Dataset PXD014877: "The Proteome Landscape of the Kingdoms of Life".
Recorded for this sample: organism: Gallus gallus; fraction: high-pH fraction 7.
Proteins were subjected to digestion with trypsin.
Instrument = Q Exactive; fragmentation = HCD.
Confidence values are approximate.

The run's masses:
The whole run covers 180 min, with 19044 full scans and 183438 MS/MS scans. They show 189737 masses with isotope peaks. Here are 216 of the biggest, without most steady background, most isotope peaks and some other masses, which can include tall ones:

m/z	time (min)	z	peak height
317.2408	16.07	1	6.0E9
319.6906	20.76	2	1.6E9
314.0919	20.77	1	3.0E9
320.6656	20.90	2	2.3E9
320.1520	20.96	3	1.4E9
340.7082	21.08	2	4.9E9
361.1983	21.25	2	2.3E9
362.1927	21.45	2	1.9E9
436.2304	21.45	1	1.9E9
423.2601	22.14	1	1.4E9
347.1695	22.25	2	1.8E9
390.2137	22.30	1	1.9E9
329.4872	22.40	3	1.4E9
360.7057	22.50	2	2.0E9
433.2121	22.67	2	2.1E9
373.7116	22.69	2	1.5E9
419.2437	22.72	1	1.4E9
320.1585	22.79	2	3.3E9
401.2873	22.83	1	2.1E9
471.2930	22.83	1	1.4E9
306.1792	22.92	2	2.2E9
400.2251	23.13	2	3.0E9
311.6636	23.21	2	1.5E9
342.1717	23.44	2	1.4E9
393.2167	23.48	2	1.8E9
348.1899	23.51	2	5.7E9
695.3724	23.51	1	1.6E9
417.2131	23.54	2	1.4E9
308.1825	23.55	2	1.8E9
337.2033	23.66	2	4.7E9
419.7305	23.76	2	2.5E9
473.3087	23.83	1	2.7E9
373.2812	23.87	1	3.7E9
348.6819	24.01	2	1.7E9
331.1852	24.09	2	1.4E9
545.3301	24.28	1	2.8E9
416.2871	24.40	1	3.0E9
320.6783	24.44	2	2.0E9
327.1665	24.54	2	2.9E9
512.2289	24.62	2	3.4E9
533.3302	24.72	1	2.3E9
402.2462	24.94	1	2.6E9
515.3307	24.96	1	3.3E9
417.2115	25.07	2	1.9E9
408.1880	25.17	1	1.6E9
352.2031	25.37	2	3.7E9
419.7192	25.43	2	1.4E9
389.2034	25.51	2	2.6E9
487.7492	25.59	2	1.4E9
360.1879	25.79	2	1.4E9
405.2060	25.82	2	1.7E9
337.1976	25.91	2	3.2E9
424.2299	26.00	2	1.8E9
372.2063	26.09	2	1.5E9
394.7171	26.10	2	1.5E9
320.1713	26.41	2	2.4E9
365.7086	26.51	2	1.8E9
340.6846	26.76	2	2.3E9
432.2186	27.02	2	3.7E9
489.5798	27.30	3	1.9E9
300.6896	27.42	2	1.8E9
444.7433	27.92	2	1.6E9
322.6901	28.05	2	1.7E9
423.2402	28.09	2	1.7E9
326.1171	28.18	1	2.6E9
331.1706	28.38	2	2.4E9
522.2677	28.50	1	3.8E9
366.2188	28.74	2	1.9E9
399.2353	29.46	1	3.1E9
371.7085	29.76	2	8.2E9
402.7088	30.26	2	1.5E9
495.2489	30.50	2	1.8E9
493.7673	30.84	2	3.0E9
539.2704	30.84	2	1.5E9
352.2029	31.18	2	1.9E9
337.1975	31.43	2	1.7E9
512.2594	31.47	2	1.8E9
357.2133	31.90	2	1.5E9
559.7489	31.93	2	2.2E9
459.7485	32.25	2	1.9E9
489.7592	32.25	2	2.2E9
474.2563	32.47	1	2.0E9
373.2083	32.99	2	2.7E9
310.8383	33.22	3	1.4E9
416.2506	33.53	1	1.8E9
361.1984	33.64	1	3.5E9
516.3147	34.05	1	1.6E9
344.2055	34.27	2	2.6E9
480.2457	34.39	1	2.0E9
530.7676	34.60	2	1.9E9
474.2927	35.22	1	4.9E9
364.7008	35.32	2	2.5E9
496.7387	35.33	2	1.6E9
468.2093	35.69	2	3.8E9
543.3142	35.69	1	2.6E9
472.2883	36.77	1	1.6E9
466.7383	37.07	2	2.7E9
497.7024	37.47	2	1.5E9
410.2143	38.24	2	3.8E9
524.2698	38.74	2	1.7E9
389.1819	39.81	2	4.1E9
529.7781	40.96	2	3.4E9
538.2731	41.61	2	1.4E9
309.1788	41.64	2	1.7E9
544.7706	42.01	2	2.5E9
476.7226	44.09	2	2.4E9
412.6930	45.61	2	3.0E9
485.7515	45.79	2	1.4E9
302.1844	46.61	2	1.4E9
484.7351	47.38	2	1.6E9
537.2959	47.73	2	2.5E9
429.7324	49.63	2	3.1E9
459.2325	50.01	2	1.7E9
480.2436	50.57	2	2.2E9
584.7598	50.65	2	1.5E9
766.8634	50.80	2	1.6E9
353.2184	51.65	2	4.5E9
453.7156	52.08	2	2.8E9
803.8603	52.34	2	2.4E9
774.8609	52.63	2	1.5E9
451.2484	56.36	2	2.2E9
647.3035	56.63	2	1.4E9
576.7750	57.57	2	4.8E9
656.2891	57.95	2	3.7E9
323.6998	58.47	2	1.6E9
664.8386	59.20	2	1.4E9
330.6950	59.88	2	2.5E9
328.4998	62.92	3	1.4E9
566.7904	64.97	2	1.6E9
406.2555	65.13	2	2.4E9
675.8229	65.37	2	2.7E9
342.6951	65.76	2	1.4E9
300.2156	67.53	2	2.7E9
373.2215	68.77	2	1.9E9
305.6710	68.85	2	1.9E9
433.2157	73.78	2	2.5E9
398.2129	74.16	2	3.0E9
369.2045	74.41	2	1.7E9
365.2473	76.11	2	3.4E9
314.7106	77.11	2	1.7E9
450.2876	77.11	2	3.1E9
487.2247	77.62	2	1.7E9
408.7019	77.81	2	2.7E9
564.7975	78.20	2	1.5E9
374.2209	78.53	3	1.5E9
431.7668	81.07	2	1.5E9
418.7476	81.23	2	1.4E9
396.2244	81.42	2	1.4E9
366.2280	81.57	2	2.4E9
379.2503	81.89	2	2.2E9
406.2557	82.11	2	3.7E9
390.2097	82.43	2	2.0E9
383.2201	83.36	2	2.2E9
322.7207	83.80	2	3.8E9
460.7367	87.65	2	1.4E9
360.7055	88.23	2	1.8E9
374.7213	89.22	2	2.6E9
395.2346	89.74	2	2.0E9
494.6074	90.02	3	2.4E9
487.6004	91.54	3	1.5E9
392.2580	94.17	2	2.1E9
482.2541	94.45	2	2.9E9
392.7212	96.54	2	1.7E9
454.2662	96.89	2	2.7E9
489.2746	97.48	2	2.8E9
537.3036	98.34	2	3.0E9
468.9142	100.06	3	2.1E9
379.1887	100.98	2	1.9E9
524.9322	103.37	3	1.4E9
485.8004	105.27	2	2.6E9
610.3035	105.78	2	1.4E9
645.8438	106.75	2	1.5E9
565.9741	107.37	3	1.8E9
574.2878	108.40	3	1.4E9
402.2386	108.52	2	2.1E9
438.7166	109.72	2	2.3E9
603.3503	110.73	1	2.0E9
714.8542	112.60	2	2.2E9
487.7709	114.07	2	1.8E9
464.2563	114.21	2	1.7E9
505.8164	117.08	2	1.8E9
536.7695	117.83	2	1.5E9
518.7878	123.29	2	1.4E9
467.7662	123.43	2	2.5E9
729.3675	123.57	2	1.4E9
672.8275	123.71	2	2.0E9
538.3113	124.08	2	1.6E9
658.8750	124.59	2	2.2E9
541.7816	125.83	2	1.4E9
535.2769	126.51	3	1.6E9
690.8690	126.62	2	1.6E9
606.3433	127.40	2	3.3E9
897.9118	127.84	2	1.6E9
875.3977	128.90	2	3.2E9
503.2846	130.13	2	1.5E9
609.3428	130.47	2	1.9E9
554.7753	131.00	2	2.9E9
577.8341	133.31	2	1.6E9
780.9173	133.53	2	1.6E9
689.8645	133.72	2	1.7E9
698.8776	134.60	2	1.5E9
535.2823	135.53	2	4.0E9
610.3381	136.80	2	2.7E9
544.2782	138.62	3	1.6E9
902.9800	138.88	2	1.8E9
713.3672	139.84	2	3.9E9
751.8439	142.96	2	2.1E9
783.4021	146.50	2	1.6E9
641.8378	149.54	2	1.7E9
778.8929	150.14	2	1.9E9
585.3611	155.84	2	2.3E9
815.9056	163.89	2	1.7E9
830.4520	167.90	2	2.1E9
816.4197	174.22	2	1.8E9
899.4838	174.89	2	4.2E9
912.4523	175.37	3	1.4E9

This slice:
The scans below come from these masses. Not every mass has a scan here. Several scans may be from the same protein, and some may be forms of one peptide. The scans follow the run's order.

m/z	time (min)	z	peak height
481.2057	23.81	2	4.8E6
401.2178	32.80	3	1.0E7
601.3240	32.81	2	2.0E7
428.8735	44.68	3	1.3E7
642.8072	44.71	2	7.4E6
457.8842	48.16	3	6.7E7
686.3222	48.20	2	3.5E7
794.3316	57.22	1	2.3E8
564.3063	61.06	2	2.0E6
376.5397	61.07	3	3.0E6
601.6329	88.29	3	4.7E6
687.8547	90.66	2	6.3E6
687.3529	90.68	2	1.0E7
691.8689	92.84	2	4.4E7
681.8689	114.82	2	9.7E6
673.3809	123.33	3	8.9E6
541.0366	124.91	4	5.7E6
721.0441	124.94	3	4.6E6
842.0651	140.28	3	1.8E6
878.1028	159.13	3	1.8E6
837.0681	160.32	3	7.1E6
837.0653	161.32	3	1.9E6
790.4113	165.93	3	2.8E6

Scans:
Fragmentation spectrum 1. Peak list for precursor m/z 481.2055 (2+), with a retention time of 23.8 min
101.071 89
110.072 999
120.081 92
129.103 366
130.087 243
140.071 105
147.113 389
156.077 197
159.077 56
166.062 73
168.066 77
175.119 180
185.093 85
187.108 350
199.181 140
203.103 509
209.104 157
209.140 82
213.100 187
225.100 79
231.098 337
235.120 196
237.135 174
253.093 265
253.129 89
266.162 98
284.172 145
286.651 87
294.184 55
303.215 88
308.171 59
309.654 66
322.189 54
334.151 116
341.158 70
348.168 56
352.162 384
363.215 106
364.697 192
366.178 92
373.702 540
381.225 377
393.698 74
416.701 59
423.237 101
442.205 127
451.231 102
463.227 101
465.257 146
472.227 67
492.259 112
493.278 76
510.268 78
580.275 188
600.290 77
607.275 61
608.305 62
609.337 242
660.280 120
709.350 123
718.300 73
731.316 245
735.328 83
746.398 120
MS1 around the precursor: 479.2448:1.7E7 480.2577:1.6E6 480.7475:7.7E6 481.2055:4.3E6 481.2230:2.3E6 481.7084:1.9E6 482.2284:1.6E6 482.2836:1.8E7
Peak assignments: 101.071 = imm. Q, 110.072 = imm. H, 156.077 = y1, 203.103 = a2, 213.100 = y2, 231.098 = b2, 341.158 = y3, 442.205 = y4, 660.280 = y6, 731.316 = y7
Possible identities:
1) TEASMTQGH	99%

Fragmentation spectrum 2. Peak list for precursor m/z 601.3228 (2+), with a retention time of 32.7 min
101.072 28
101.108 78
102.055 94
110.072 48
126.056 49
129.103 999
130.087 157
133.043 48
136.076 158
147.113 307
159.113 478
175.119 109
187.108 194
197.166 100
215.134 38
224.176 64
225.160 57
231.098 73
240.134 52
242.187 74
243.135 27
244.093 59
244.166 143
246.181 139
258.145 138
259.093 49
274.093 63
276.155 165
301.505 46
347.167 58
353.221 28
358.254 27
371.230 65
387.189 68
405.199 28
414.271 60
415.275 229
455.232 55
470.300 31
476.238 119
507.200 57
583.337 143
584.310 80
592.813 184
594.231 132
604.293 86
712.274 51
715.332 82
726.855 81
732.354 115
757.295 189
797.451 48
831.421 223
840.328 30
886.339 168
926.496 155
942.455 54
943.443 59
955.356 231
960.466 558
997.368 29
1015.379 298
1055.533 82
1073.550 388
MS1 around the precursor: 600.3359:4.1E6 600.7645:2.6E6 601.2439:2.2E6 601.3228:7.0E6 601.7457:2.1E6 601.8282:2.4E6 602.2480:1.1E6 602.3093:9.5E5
Peak assignments: 101.072 = imm. Q, 101.108 = a1, 102.055 = imm. E, 129.103 = y1-H2O, 130.087 = y1-NH3, 147.113 = y1, 224.176 = b2-H2O, 225.160 = b2-NH3, 231.098 = int EE-CO, 242.187 = b2, 243.135 = int LE, 258.145 = y2-H2O, 259.093 = int EE, 276.155 = y2, 353.221 = b3-H2O, 371.230 = b3, 387.189 = y3-H2O, 405.199 = y3, 470.300 = b4, 476.238 = y4, 592.813 = p-NH3++, 604.293 = y5, 715.332 = y6-NH3, 732.354 = y6, 797.451 = b7, 831.421 = y7, 926.496 = b8, 942.455 = y8-H2O, 943.443 = y8-NH3, 960.466 = y8, 1055.533 = b9, 1073.550 = y9
Possible identities:
1) KLEVQQAEEK	99%

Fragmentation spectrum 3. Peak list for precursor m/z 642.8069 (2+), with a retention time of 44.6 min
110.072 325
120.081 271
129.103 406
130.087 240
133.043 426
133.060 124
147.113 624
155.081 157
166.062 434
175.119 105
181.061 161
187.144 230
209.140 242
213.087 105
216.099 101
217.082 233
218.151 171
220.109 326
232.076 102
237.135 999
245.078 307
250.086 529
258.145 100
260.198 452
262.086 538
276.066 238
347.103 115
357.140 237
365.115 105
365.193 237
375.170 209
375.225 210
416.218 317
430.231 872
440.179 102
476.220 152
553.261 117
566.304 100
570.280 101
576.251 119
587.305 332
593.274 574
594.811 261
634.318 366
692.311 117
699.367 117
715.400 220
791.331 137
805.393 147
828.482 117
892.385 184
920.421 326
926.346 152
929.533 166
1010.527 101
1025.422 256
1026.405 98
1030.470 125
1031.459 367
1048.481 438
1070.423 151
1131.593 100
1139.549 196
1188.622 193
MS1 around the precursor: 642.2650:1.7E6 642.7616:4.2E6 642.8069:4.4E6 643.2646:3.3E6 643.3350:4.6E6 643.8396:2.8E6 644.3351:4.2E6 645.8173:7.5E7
Peak assignments: 110.072 = imm. H, 129.103 = y1-H2O, 130.087 = y1-NH3, 147.113 = y1, 209.140 = a2, 237.135 = b2, 260.198 = y2, 365.193 = b3, 375.225 = y3, 593.274 = y10++, 692.311 = y6, 805.393 = y7, 892.385 = b8-H2O, 920.421 = y8, 1025.422 = b9, 1030.470 = y9-H2O, 1031.459 = y9-NH3, 1048.481 = y9
Possible identities:
1) VHQDLSDDDIK	99%

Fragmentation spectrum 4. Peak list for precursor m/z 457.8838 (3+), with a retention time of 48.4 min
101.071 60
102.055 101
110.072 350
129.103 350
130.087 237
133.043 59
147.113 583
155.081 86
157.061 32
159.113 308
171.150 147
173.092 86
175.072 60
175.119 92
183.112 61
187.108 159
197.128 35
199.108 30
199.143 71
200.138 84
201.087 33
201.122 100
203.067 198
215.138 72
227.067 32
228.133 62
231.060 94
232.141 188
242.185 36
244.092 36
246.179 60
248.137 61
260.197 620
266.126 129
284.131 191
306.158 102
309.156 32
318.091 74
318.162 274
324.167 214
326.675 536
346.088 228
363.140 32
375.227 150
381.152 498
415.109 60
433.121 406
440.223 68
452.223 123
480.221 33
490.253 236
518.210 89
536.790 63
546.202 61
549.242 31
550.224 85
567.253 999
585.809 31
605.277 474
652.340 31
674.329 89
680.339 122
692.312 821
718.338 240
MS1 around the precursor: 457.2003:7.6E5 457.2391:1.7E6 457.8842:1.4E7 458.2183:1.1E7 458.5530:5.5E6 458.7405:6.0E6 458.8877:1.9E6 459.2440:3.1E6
Against scan 3, the neutral mass is about 87.03 Da heavier. The peaks in common include scan 3's y1, y2, y3 and y6. Shifted by that mass: that scan's b2 to 324.167 (b3 here), b3 to 452.223 (b4 here).
Peak assignments: 101.071 = imm. Q, 110.072 = imm. H, 129.103 = y1-H2O, 130.087 = y1-NH3, 147.113 = y1, 159.113 = a2, 175.072 = int SD-CO, 183.112 = int LS-H2O, 187.108 = b2, 201.122 = int LS, 203.067 = int SD, 231.060 = int DD, 242.185 = y2-H2O, 244.092 = int QD, 260.197 = y2, 266.126 = int HQ, 284.131 = b5++, 306.158 = b3-H2O, 324.167 = b3, 346.088 = int DDD, 375.227 = y3, 381.152 = int HQD, 433.121 = int SDDD, 452.223 = b4, 480.221 = int VHQD, 490.253 = y4, 549.242 = b5-H2O, 550.224 = b5-NH3, 567.253 = b5, 605.277 = y5, 652.340 = a6, 680.339 = b6, 692.312 = y6
Possible identities:
1) SVHQDLSDDDIK	99%

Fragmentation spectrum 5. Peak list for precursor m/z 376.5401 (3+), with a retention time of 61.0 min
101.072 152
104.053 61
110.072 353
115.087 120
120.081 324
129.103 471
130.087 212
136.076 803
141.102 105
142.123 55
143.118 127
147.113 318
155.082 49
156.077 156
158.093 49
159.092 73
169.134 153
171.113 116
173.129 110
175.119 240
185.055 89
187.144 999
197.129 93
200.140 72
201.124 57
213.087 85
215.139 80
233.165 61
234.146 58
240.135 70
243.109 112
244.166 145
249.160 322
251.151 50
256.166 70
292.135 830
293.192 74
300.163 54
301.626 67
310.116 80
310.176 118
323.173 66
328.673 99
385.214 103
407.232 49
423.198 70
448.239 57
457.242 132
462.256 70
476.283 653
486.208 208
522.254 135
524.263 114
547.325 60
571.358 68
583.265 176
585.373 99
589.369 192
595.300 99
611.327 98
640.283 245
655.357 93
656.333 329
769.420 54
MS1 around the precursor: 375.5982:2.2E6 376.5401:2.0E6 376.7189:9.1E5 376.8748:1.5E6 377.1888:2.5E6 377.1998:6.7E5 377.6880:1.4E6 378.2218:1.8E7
Peak assignments: 110.072 = imm. H, 129.103 = y1-H2O, 130.087 = y1-NH3, 147.113 = y1, 187.144 = a2, 197.129 = b2-H2O, 215.139 = b2, 234.146 = y2, 244.166 = a3, 300.163 = y5++, 310.116 = int GHD, 328.673 = y6++, 385.214 = y7++, 423.198 = int IGHD, 448.239 = y9-H2O++, 457.242 = y9++, 462.256 = y4, 656.333 = y6, 769.420 = y7
Possible identities:
1) TIGSIGHDLSK	99%

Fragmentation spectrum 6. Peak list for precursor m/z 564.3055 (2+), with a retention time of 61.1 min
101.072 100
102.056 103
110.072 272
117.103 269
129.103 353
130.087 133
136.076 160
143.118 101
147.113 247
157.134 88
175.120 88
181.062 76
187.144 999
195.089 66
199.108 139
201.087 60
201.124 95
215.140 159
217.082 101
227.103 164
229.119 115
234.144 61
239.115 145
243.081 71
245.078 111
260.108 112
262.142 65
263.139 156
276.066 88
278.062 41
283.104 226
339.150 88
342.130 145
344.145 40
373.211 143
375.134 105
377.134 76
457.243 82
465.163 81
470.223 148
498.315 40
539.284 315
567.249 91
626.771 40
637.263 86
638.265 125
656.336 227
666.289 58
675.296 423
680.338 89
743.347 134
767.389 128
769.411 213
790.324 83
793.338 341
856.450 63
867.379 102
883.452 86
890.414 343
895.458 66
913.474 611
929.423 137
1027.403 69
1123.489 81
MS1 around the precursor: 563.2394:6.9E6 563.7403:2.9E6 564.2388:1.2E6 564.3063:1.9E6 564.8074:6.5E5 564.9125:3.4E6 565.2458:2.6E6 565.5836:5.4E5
The same neutral mass as scan 5, at another charge and at about the same time. Recurring here: scan 5's b2, y1, y2, y6, y7 and y9++.
Peak assignments: 110.072 = imm. H, 129.103 = y1-H2O, 130.087 = y1-NH3, 147.113 = y1, 187.144 = a2, 215.140 = b2, 234.144 = y2, 457.243 = y9++, 656.336 = y6, 769.411 = y7, 856.450 = y8, 895.458 = y9-H2O, 913.474 = y9
Possible identities:
1) TIGSIGHDLSK	99%

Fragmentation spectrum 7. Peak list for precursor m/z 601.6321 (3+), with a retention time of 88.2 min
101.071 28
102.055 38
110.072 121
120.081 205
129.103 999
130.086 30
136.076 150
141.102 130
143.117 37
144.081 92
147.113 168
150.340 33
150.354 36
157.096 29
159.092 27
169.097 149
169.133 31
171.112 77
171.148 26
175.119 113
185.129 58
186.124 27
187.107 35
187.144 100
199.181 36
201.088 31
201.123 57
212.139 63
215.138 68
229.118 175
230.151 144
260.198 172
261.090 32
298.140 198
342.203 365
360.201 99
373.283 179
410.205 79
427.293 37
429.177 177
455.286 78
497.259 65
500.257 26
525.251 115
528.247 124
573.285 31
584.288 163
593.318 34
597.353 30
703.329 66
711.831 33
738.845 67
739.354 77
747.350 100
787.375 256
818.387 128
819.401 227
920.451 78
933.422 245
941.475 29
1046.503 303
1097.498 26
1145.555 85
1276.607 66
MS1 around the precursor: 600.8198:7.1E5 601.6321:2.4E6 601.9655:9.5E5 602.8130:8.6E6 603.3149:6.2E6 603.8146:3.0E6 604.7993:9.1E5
Peak assignments: 101.071 = imm. Q, 102.055 = imm. E, 110.072 = imm. H, 136.076 = imm. Y, 175.119 = y1, 212.139 = b2-H2O, 230.151 = b2, 298.140 = int PAE, 360.201 = y3, 429.177 = int PAEM, 497.259 = y4, 525.251 = y14+++, 528.247 = int PAEMV, 573.285 = y10++, 584.288 = y5, 703.329 = y12++, 738.845 = y13++, 747.350 = y6, 787.375 = y14++, 818.387 = y7, 933.422 = y8, 1046.503 = y9, 1145.555 = y10, 1276.607 = y11
Possible identities:
1) TKPAEMVLDAYSHGQR	99%

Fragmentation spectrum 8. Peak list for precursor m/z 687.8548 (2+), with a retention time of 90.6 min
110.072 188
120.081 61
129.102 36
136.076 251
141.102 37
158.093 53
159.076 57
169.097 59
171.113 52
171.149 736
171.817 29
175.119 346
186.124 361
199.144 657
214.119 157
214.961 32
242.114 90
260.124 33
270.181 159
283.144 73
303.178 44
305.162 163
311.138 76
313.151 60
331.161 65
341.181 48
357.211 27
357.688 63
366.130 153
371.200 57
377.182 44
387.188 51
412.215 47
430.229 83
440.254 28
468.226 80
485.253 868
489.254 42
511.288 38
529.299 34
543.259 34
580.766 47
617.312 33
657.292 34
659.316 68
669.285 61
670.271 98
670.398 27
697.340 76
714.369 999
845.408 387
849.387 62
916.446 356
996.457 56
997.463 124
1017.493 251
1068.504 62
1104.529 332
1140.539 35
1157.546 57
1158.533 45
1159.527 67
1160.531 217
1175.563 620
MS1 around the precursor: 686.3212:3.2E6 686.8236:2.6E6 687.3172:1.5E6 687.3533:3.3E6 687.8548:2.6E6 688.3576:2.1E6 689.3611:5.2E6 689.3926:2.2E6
Peak assignments: 158.093 = y1-NH3, 159.076 = int AS, 171.113 = int VA, 171.149 = a2, 175.119 = y1, 199.144 = b2, 242.114 = int AST-H2O, 260.124 = int AST, 270.181 = b3, 303.178 = y2, 331.161 = int ASTA, 357.211 = b4, 440.254 = b5-H2O, 489.254 = y3, 511.288 = b6-H2O, 529.299 = b6, 617.312 = y4, 697.340 = y5-NH3, 714.369 = y5, 845.408 = y6, 916.446 = y7, 1017.493 = y8, 1104.529 = y9, 1157.546 = y10-H2O, 1158.533 = y10-NH3, 1159.527 = y10-NH3 13C, 1175.563 = y10
Possible identities:
1) VVASTAMPQWQR with an M+1 precursor	99%

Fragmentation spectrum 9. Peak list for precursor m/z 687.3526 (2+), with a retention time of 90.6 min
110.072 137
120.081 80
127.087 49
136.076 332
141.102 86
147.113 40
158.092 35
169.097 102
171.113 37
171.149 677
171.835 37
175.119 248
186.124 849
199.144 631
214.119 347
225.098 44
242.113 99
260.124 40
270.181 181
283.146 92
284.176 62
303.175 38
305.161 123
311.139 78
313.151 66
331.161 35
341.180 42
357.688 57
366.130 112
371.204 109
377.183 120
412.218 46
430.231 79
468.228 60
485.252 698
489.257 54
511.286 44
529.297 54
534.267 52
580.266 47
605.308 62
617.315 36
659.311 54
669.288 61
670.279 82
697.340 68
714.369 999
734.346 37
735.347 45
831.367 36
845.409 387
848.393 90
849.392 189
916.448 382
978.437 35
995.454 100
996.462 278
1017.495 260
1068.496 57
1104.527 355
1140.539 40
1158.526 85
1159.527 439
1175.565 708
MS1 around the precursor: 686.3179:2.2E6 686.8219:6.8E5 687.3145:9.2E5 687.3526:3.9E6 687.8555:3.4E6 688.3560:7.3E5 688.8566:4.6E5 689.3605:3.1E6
Peak assignments: 158.092 = y1-NH3, 171.113 = int VA, 171.149 = a2, 175.119 = y1, 199.144 = b2, 242.113 = int AST-H2O, 260.124 = int AST, 270.181 = b3, 303.175 = y2, 331.161 = int ASTA, 489.257 = y3, 511.286 = b6-H2O, 529.297 = b6, 617.315 = y4, 697.340 = y5-NH3, 714.369 = y5, 845.409 = y6, 916.448 = y7, 1017.495 = y8, 1104.527 = y9, 1175.565 = y10
Possible identities:
1) VVASTAMPQWQR	99%

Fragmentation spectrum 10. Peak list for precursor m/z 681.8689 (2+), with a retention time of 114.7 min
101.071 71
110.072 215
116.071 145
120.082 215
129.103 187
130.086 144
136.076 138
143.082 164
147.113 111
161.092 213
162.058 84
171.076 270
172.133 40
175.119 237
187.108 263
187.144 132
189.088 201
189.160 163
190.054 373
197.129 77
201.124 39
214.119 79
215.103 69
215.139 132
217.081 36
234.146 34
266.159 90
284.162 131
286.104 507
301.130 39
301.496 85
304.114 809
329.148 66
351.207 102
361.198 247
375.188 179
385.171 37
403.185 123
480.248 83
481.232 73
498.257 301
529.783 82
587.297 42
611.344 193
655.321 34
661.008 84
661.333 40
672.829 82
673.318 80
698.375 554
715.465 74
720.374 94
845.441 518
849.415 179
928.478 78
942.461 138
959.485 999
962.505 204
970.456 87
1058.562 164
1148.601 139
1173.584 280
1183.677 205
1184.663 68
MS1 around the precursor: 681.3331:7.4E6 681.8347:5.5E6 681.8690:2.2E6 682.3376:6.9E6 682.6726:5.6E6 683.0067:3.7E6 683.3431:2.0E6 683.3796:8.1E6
Peak assignments: 101.071 = imm. Q, 129.103 = y1-H2O, 130.086 = y1-NH3, 147.113 = y1, 187.144 = a2, 197.129 = b2-H2O, 215.139 = b2, 234.146 = y2, 284.162 = b3-H2O, 720.374 = y6, 849.415 = y7, 962.505 = y8, 1148.601 = y10
Possible identities:
1) ITSVLEMQNLSK	90%
Apparently also in the isolation window: STDVNFSLHWR (2+), giving 175.119 = y1, 189.088 = b2, 304.114 = b3, 361.198 = y2, 403.185 = b4, 498.257 = y3, 611.344 = y4, 698.375 = y5, 845.441 = y6, 959.485 = y7, 1058.562 = y8, 1173.584 = y9

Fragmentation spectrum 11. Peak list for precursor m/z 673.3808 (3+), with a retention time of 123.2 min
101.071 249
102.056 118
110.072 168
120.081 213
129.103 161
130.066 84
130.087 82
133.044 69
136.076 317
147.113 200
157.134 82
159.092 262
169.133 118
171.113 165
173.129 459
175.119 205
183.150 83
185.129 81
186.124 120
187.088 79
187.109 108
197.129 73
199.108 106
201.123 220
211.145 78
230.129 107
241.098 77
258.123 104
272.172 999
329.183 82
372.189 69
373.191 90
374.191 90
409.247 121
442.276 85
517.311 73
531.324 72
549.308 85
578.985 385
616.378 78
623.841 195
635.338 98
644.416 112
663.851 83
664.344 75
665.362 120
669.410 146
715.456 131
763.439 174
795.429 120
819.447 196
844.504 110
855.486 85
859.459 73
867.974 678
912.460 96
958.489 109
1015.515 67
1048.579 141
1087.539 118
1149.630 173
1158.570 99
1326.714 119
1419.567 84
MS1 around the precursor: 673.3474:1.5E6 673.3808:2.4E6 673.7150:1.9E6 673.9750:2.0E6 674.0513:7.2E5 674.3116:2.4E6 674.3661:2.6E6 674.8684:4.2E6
Peak assignments: 101.071 = imm. Q, 102.056 = imm. E, 129.103 = y1-H2O, 130.087 = y1-NH3, 147.113 = y1, 171.113 = b2, 201.123 = y2-NH3, 409.247 = int PPLT, 531.324 = y4, 578.985 = y15+++, 635.338 = int PPLTPE, 644.416 = y5, 663.851 = y11++, 715.456 = y6, 819.447 = y14++, 844.504 = y7, 859.459 = y15-NH3++, 867.974 = y15++, 1326.714 = y11
Possible identities:
1) LGLPPLTPEQQEALQK[Carbamidomethyl]AK	70%

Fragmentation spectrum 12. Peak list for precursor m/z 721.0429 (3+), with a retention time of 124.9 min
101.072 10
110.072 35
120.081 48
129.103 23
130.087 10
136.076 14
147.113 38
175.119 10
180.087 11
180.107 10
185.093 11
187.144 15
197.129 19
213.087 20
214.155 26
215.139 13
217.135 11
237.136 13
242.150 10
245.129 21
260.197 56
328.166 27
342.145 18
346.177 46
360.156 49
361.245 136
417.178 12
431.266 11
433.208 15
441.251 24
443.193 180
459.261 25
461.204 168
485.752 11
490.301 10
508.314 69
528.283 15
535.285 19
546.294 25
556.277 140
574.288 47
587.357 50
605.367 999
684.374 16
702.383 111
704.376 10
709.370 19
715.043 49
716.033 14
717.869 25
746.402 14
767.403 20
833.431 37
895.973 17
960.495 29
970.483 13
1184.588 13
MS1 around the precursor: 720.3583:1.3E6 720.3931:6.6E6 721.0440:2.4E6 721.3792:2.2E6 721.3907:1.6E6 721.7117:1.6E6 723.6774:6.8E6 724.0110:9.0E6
Peak assignments: 101.072 = a1, 110.072 = imm. H, 175.119 = y1, 214.155 = a2, 242.150 = b2, 485.752 = y8++, 535.285 = y9++, 715.043 = p-H2O+++, 717.869 = y12++, 746.402 = y6, 767.403 = y13++, 833.431 = y7, 895.973 = y16++, 960.495 = y17++, 970.483 = y8, 1184.588 = y10
Possible identities:
1) QLEGTVVHLDVHSMAQLQR	90%

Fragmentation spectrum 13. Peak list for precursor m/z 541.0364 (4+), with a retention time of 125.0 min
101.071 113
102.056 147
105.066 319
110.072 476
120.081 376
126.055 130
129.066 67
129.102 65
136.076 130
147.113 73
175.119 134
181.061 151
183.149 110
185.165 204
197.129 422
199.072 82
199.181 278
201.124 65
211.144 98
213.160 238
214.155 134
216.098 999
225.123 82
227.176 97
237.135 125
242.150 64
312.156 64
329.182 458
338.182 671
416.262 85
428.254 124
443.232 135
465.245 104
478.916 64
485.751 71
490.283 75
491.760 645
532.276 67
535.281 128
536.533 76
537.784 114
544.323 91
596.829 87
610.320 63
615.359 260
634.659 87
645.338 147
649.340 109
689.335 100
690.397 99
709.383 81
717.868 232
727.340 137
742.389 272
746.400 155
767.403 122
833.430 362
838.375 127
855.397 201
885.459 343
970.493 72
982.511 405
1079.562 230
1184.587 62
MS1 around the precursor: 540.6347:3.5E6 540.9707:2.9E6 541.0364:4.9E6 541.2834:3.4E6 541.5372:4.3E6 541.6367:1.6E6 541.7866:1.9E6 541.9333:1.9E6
The same neutral mass as scan 12, at another charge and at about the same time. The peaks in common include that scan's y6, y7, y8, y8++, y9++, y10, y12++ and y13++.
Peak assignments: 101.071 = a1, 102.056 = imm. E, 110.072 = imm. H, 175.119 = y1, 214.155 = a2, 225.123 = b2-NH3, 242.150 = b2, 416.262 = y3, 465.245 = int VHLD, 478.916 = y12+++, 485.751 = y8++, 535.281 = y9++, 536.533 = p-H2O++++, 537.784 = b10-H2O++, 544.323 = y4, 610.320 = b6-H2O, 615.359 = y5, 649.340 = y11++, 709.383 = b7-H2O, 717.868 = y12++, 746.400 = y6, 767.403 = y13++, 833.430 = y7, 970.493 = y8, 1184.587 = y10
Possible identities:
1) QLEGTVVHLDVHSMAQLQR	99%
Apparently also in the isolation window: SQLVLPPPVHVDYR (3+), giving 216.098 = b2, 329.182 = b3, 338.182 = y2, 428.254 = b4, 689.335 = y5, 885.459 = y7, 982.511 = y8, 1079.562 = y9

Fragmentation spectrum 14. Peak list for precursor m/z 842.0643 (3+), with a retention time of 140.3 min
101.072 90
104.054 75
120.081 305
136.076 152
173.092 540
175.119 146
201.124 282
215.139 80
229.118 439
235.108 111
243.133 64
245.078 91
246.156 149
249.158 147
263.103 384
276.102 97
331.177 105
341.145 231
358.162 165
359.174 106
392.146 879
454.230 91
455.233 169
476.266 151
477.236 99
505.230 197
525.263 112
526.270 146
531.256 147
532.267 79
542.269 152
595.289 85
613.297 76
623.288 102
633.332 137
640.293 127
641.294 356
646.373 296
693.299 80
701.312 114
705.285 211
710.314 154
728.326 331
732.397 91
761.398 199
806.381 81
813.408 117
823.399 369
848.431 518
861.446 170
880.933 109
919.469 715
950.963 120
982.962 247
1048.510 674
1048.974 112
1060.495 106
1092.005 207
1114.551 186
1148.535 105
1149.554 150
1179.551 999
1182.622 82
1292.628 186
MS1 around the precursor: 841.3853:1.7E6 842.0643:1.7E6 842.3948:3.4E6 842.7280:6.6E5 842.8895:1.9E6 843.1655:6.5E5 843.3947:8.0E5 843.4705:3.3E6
Peak assignments: 101.072 = imm. Q, 104.054 = imm. M, 120.081 = imm. F, 175.119 = y1, 201.124 = a2, 229.118 = b2, 542.269 = b5-H2O, 633.332 = y6, 732.397 = y7, 861.446 = y8, 880.933 = y16++, 950.963 = y18-CH4SO++, 982.962 = y18++, 1092.005 = y20++, 1148.535 = y21++, 1182.622 = y11
Possible identities:
1) VELSMGM[Oxidation]STDFQHAIEVGSTNVR	90%
Apparently also in the isolation window: FDEIMEASDGIMVAR (2+), giving 246.156 = y2, 263.103 = b2, 392.146 = b3, 476.266 = y4, 505.230 = b4, 646.373 = y6, 761.398 = y7, 848.431 = y8, 919.469 = y9, 1048.510 = y10, 1179.551 = y11, 1292.628 = y12

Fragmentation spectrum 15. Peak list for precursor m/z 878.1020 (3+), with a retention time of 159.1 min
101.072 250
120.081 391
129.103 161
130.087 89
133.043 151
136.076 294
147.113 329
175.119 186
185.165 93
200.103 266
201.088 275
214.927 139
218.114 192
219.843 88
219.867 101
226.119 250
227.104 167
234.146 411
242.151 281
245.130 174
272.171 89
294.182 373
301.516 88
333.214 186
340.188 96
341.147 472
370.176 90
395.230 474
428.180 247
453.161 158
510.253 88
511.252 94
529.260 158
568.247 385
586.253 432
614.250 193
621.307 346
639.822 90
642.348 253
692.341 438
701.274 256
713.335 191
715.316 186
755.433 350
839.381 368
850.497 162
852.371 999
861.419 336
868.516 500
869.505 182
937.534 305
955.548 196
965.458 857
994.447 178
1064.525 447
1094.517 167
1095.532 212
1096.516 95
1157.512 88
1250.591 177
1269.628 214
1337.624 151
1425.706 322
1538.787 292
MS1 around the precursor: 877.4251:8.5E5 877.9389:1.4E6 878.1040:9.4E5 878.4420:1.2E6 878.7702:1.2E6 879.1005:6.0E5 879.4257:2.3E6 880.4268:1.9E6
Peak assignments: 101.072 = imm. Q, 129.103 = y1-H2O, 130.087 = y1-NH3, 133.043 = imm. C(cam), 147.113 = y1, 226.119 = int PQ, 234.146 = y2, 333.214 = y3, 341.147 = int PQD, 428.180 = int SPQD, 511.252 = b6-H2O, 529.260 = b6, 621.307 = y5, 642.348 = b7, 692.341 = y6, 755.433 = b8, 839.381 = y15++, 852.371 = y7, 868.516 = b9, 937.534 = b10-H2O, 955.548 = b10, 965.458 = y8, 1064.525 = y9, 1250.591 = y11, 1337.624 = y12
Possible identities:
1) SPGTSVLLLSPQDSGEVLC[Carbamidomethyl]AC[Carbamidomethyl]QVSK	99%

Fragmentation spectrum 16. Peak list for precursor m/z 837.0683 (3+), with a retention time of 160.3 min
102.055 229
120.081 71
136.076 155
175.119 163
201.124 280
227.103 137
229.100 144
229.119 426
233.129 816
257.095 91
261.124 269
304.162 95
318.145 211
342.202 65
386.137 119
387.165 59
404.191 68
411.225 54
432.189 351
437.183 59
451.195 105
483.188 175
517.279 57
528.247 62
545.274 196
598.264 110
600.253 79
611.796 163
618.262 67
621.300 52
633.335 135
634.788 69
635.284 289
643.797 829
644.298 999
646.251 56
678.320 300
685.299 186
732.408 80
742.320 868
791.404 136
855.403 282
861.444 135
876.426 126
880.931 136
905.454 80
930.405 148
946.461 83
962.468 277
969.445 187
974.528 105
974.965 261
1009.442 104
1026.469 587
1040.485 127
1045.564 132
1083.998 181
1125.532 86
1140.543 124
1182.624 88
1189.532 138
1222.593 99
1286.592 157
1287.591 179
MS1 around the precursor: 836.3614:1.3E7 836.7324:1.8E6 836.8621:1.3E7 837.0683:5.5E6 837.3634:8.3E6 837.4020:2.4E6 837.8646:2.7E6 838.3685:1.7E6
Peak assignments: 102.055 = imm. E, 120.081 = imm. F, 175.119 = y1, 201.124 = a2, 229.119 = b2, 342.202 = b3, 411.225 = b4-H2O, 633.335 = y6, 732.408 = y7, 861.444 = y8, 880.931 = y16++, 946.461 = y17++, 974.528 = y9, 974.965 = y18++, 1040.485 = y19++, 1045.564 = y10, 1083.998 = y20++, 1140.543 = y21++, 1182.624 = y11
Possible identities:
1) VELSMGMSTDFQHAIEVGSTNVR with an M+1 precursor	99%

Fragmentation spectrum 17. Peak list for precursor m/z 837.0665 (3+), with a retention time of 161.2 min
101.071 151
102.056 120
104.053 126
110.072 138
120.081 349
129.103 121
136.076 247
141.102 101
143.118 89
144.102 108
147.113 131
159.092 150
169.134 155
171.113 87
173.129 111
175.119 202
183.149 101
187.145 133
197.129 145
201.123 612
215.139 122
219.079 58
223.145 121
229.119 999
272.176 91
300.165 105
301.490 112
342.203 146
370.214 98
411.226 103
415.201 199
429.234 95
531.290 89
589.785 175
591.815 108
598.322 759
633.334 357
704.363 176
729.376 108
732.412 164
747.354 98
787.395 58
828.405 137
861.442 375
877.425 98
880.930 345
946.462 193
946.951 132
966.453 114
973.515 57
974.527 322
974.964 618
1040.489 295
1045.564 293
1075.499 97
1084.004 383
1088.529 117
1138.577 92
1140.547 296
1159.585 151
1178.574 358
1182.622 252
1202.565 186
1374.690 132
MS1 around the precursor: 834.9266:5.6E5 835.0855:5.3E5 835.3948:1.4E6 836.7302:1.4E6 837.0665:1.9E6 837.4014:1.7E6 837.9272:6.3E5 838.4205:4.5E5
Peak assignments: 101.071 = imm. Q, 102.056 = imm. E, 104.053 = imm. M, 110.072 = imm. H, 120.081 = imm. F, 175.119 = y1, 201.123 = a2, 219.079 = int SM, 229.119 = b2, 342.203 = b3, 411.226 = b4-H2O, 429.234 = b4, 591.815 = y11++, 633.334 = y6, 729.376 = y13++, 732.412 = y7, 828.405 = y15-H2O++, 861.442 = y8, 880.930 = y16++, 946.462 = y17++, 966.453 = y18-NH3++, 974.527 = y9, 974.964 = y18++, 1040.489 = y19++, 1045.564 = y10, 1075.499 = y20-NH3++, 1084.004 = y20++, 1140.547 = y21++, 1182.622 = y11
Possible identities:
1) VELSMGMSTDFQHAIEVGSTNVR with an M+1 precursor	99%

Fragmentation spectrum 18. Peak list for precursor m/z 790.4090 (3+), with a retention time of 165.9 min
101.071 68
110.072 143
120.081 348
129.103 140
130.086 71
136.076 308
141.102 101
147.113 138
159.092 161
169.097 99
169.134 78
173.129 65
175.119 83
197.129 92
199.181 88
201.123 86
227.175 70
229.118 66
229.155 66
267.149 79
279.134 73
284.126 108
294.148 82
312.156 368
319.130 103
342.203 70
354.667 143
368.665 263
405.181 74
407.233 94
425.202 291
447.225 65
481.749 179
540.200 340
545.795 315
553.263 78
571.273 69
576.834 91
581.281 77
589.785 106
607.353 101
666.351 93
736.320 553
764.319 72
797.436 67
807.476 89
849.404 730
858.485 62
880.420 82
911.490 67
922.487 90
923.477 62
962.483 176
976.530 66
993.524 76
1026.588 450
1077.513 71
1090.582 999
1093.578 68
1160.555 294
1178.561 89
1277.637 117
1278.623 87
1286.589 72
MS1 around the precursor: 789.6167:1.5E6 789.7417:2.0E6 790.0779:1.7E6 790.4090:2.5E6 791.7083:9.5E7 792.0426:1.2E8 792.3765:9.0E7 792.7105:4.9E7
Peak assignments: 101.071 = imm. Q, 110.072 = imm. H, 129.103 = y1-H2O, 130.086 = y1-NH3, 141.102 = int PA-CO, 147.113 = y1, 169.097 = int PA, 169.134 = int PV-CO, 173.129 = int TV-CO, 197.129 = int PV, 199.181 = int II-CO, 201.123 = int TV, 227.175 = int II, 229.118 = int ID, 284.126 = int PAD, 294.148 = y2, 319.130 = b5++, 342.203 = int IID, 368.665 = b6++, 407.233 = y3, 425.202 = b7++, 481.749 = b8++, 540.200 = b4, 545.795 = y10++, 571.273 = int PADSLS, 581.281 = b10-NH3++, 589.785 = b10++, 607.353 = y5, 736.320 = b6, 807.476 = y7, 849.404 = b7, 922.487 = y8, 962.483 = b8, 993.524 = y9, 1026.588 = y10-CH4SO, 1077.513 = b9, 1090.582 = y10, 1160.555 = b10-H2O, 1178.561 = b10, 1277.637 = b11
Possible identities:
1) HC[Carbamidomethyl]NQPVIIDTVPADSLSILM[Oxidation]K with an M+2 precursor	99%

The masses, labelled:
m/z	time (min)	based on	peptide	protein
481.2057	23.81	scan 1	TEASMTQGH	PROSC
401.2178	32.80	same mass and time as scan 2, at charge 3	KLEVQQAEEK	AARS2
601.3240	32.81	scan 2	KLEVQQAEEK	AARS2
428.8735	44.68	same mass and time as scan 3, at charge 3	VHQDLSDDDIK	PUF60
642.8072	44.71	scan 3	VHQDLSDDDIK	PUF60
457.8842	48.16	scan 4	SVHQDLSDDDIK	PUF60
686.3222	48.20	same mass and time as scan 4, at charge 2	SVHQDLSDDDIK	PUF60
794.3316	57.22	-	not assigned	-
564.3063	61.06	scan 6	TIGSIGHDLSK	PROSC
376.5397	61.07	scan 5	TIGSIGHDLSK	PROSC
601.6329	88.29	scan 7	TKPAEMVLDAYSHGQR	PROSC
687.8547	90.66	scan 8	VVASTAMPQWQR with an M+1 precursor	AARS2
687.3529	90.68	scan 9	VVASTAMPQWQR	AARS2
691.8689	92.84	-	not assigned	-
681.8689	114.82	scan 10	ITSVLEMQNLSK	AARS2
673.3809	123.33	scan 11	LGLPPLTPEQQEALQK[Carbamidomethyl]AK (uncertain)	PUF60 (or a close relative), if the peptide is right
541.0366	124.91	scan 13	QLEGTVVHLDVHSMAQLQR	AARS2
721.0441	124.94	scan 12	QLEGTVVHLDVHSMAQLQR	AARS2
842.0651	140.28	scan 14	VELSMGM[Oxidation]STDFQHAIEVGSTNVR	PROSC
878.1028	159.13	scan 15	SPGTSVLLLSPQDSGEVLC[Carbamidomethyl]AC[Carbamidomethyl]QVSK	AARS2
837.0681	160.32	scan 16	VELSMGMSTDFQHAIEVGSTNVR with an M+1 precursor	PROSC
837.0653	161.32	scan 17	VELSMGMSTDFQHAIEVGSTNVR with an M+1 precursor	PROSC
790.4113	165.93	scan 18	HC[Carbamidomethyl]NQPVIIDTVPADSLSILM[Oxidation]K with an M+2 precursor	AARS2

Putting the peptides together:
- Scans 1, 5, 6, 7, 14, 16 and 17: 4 peptides of Pyridoxal phosphate homeostasis protein (PROSC, A0A8V0Z0W5). These scans cover residues 103-118, 237-247, 274-296 and 324-332 of its 332 residues.
- Scans 2, 8, 9, 10, 12, 13, 15 and 18: 6 peptides of Alanine--tRNA ligase (AARS2, A0A8V0Z700). These scans cover residues 487-505, 812-823, 831-842, 862-871, 879-899 and 908-932 of its 986 residues.
- Scans 3 and 4: 2 peptides of Poly(U)-binding-splicing factor PUF60 (PUF60, Q9UHX1, Homo sapiens). These scans cover residues 232-243 of its 559 residues. Scan 11 may belong here too.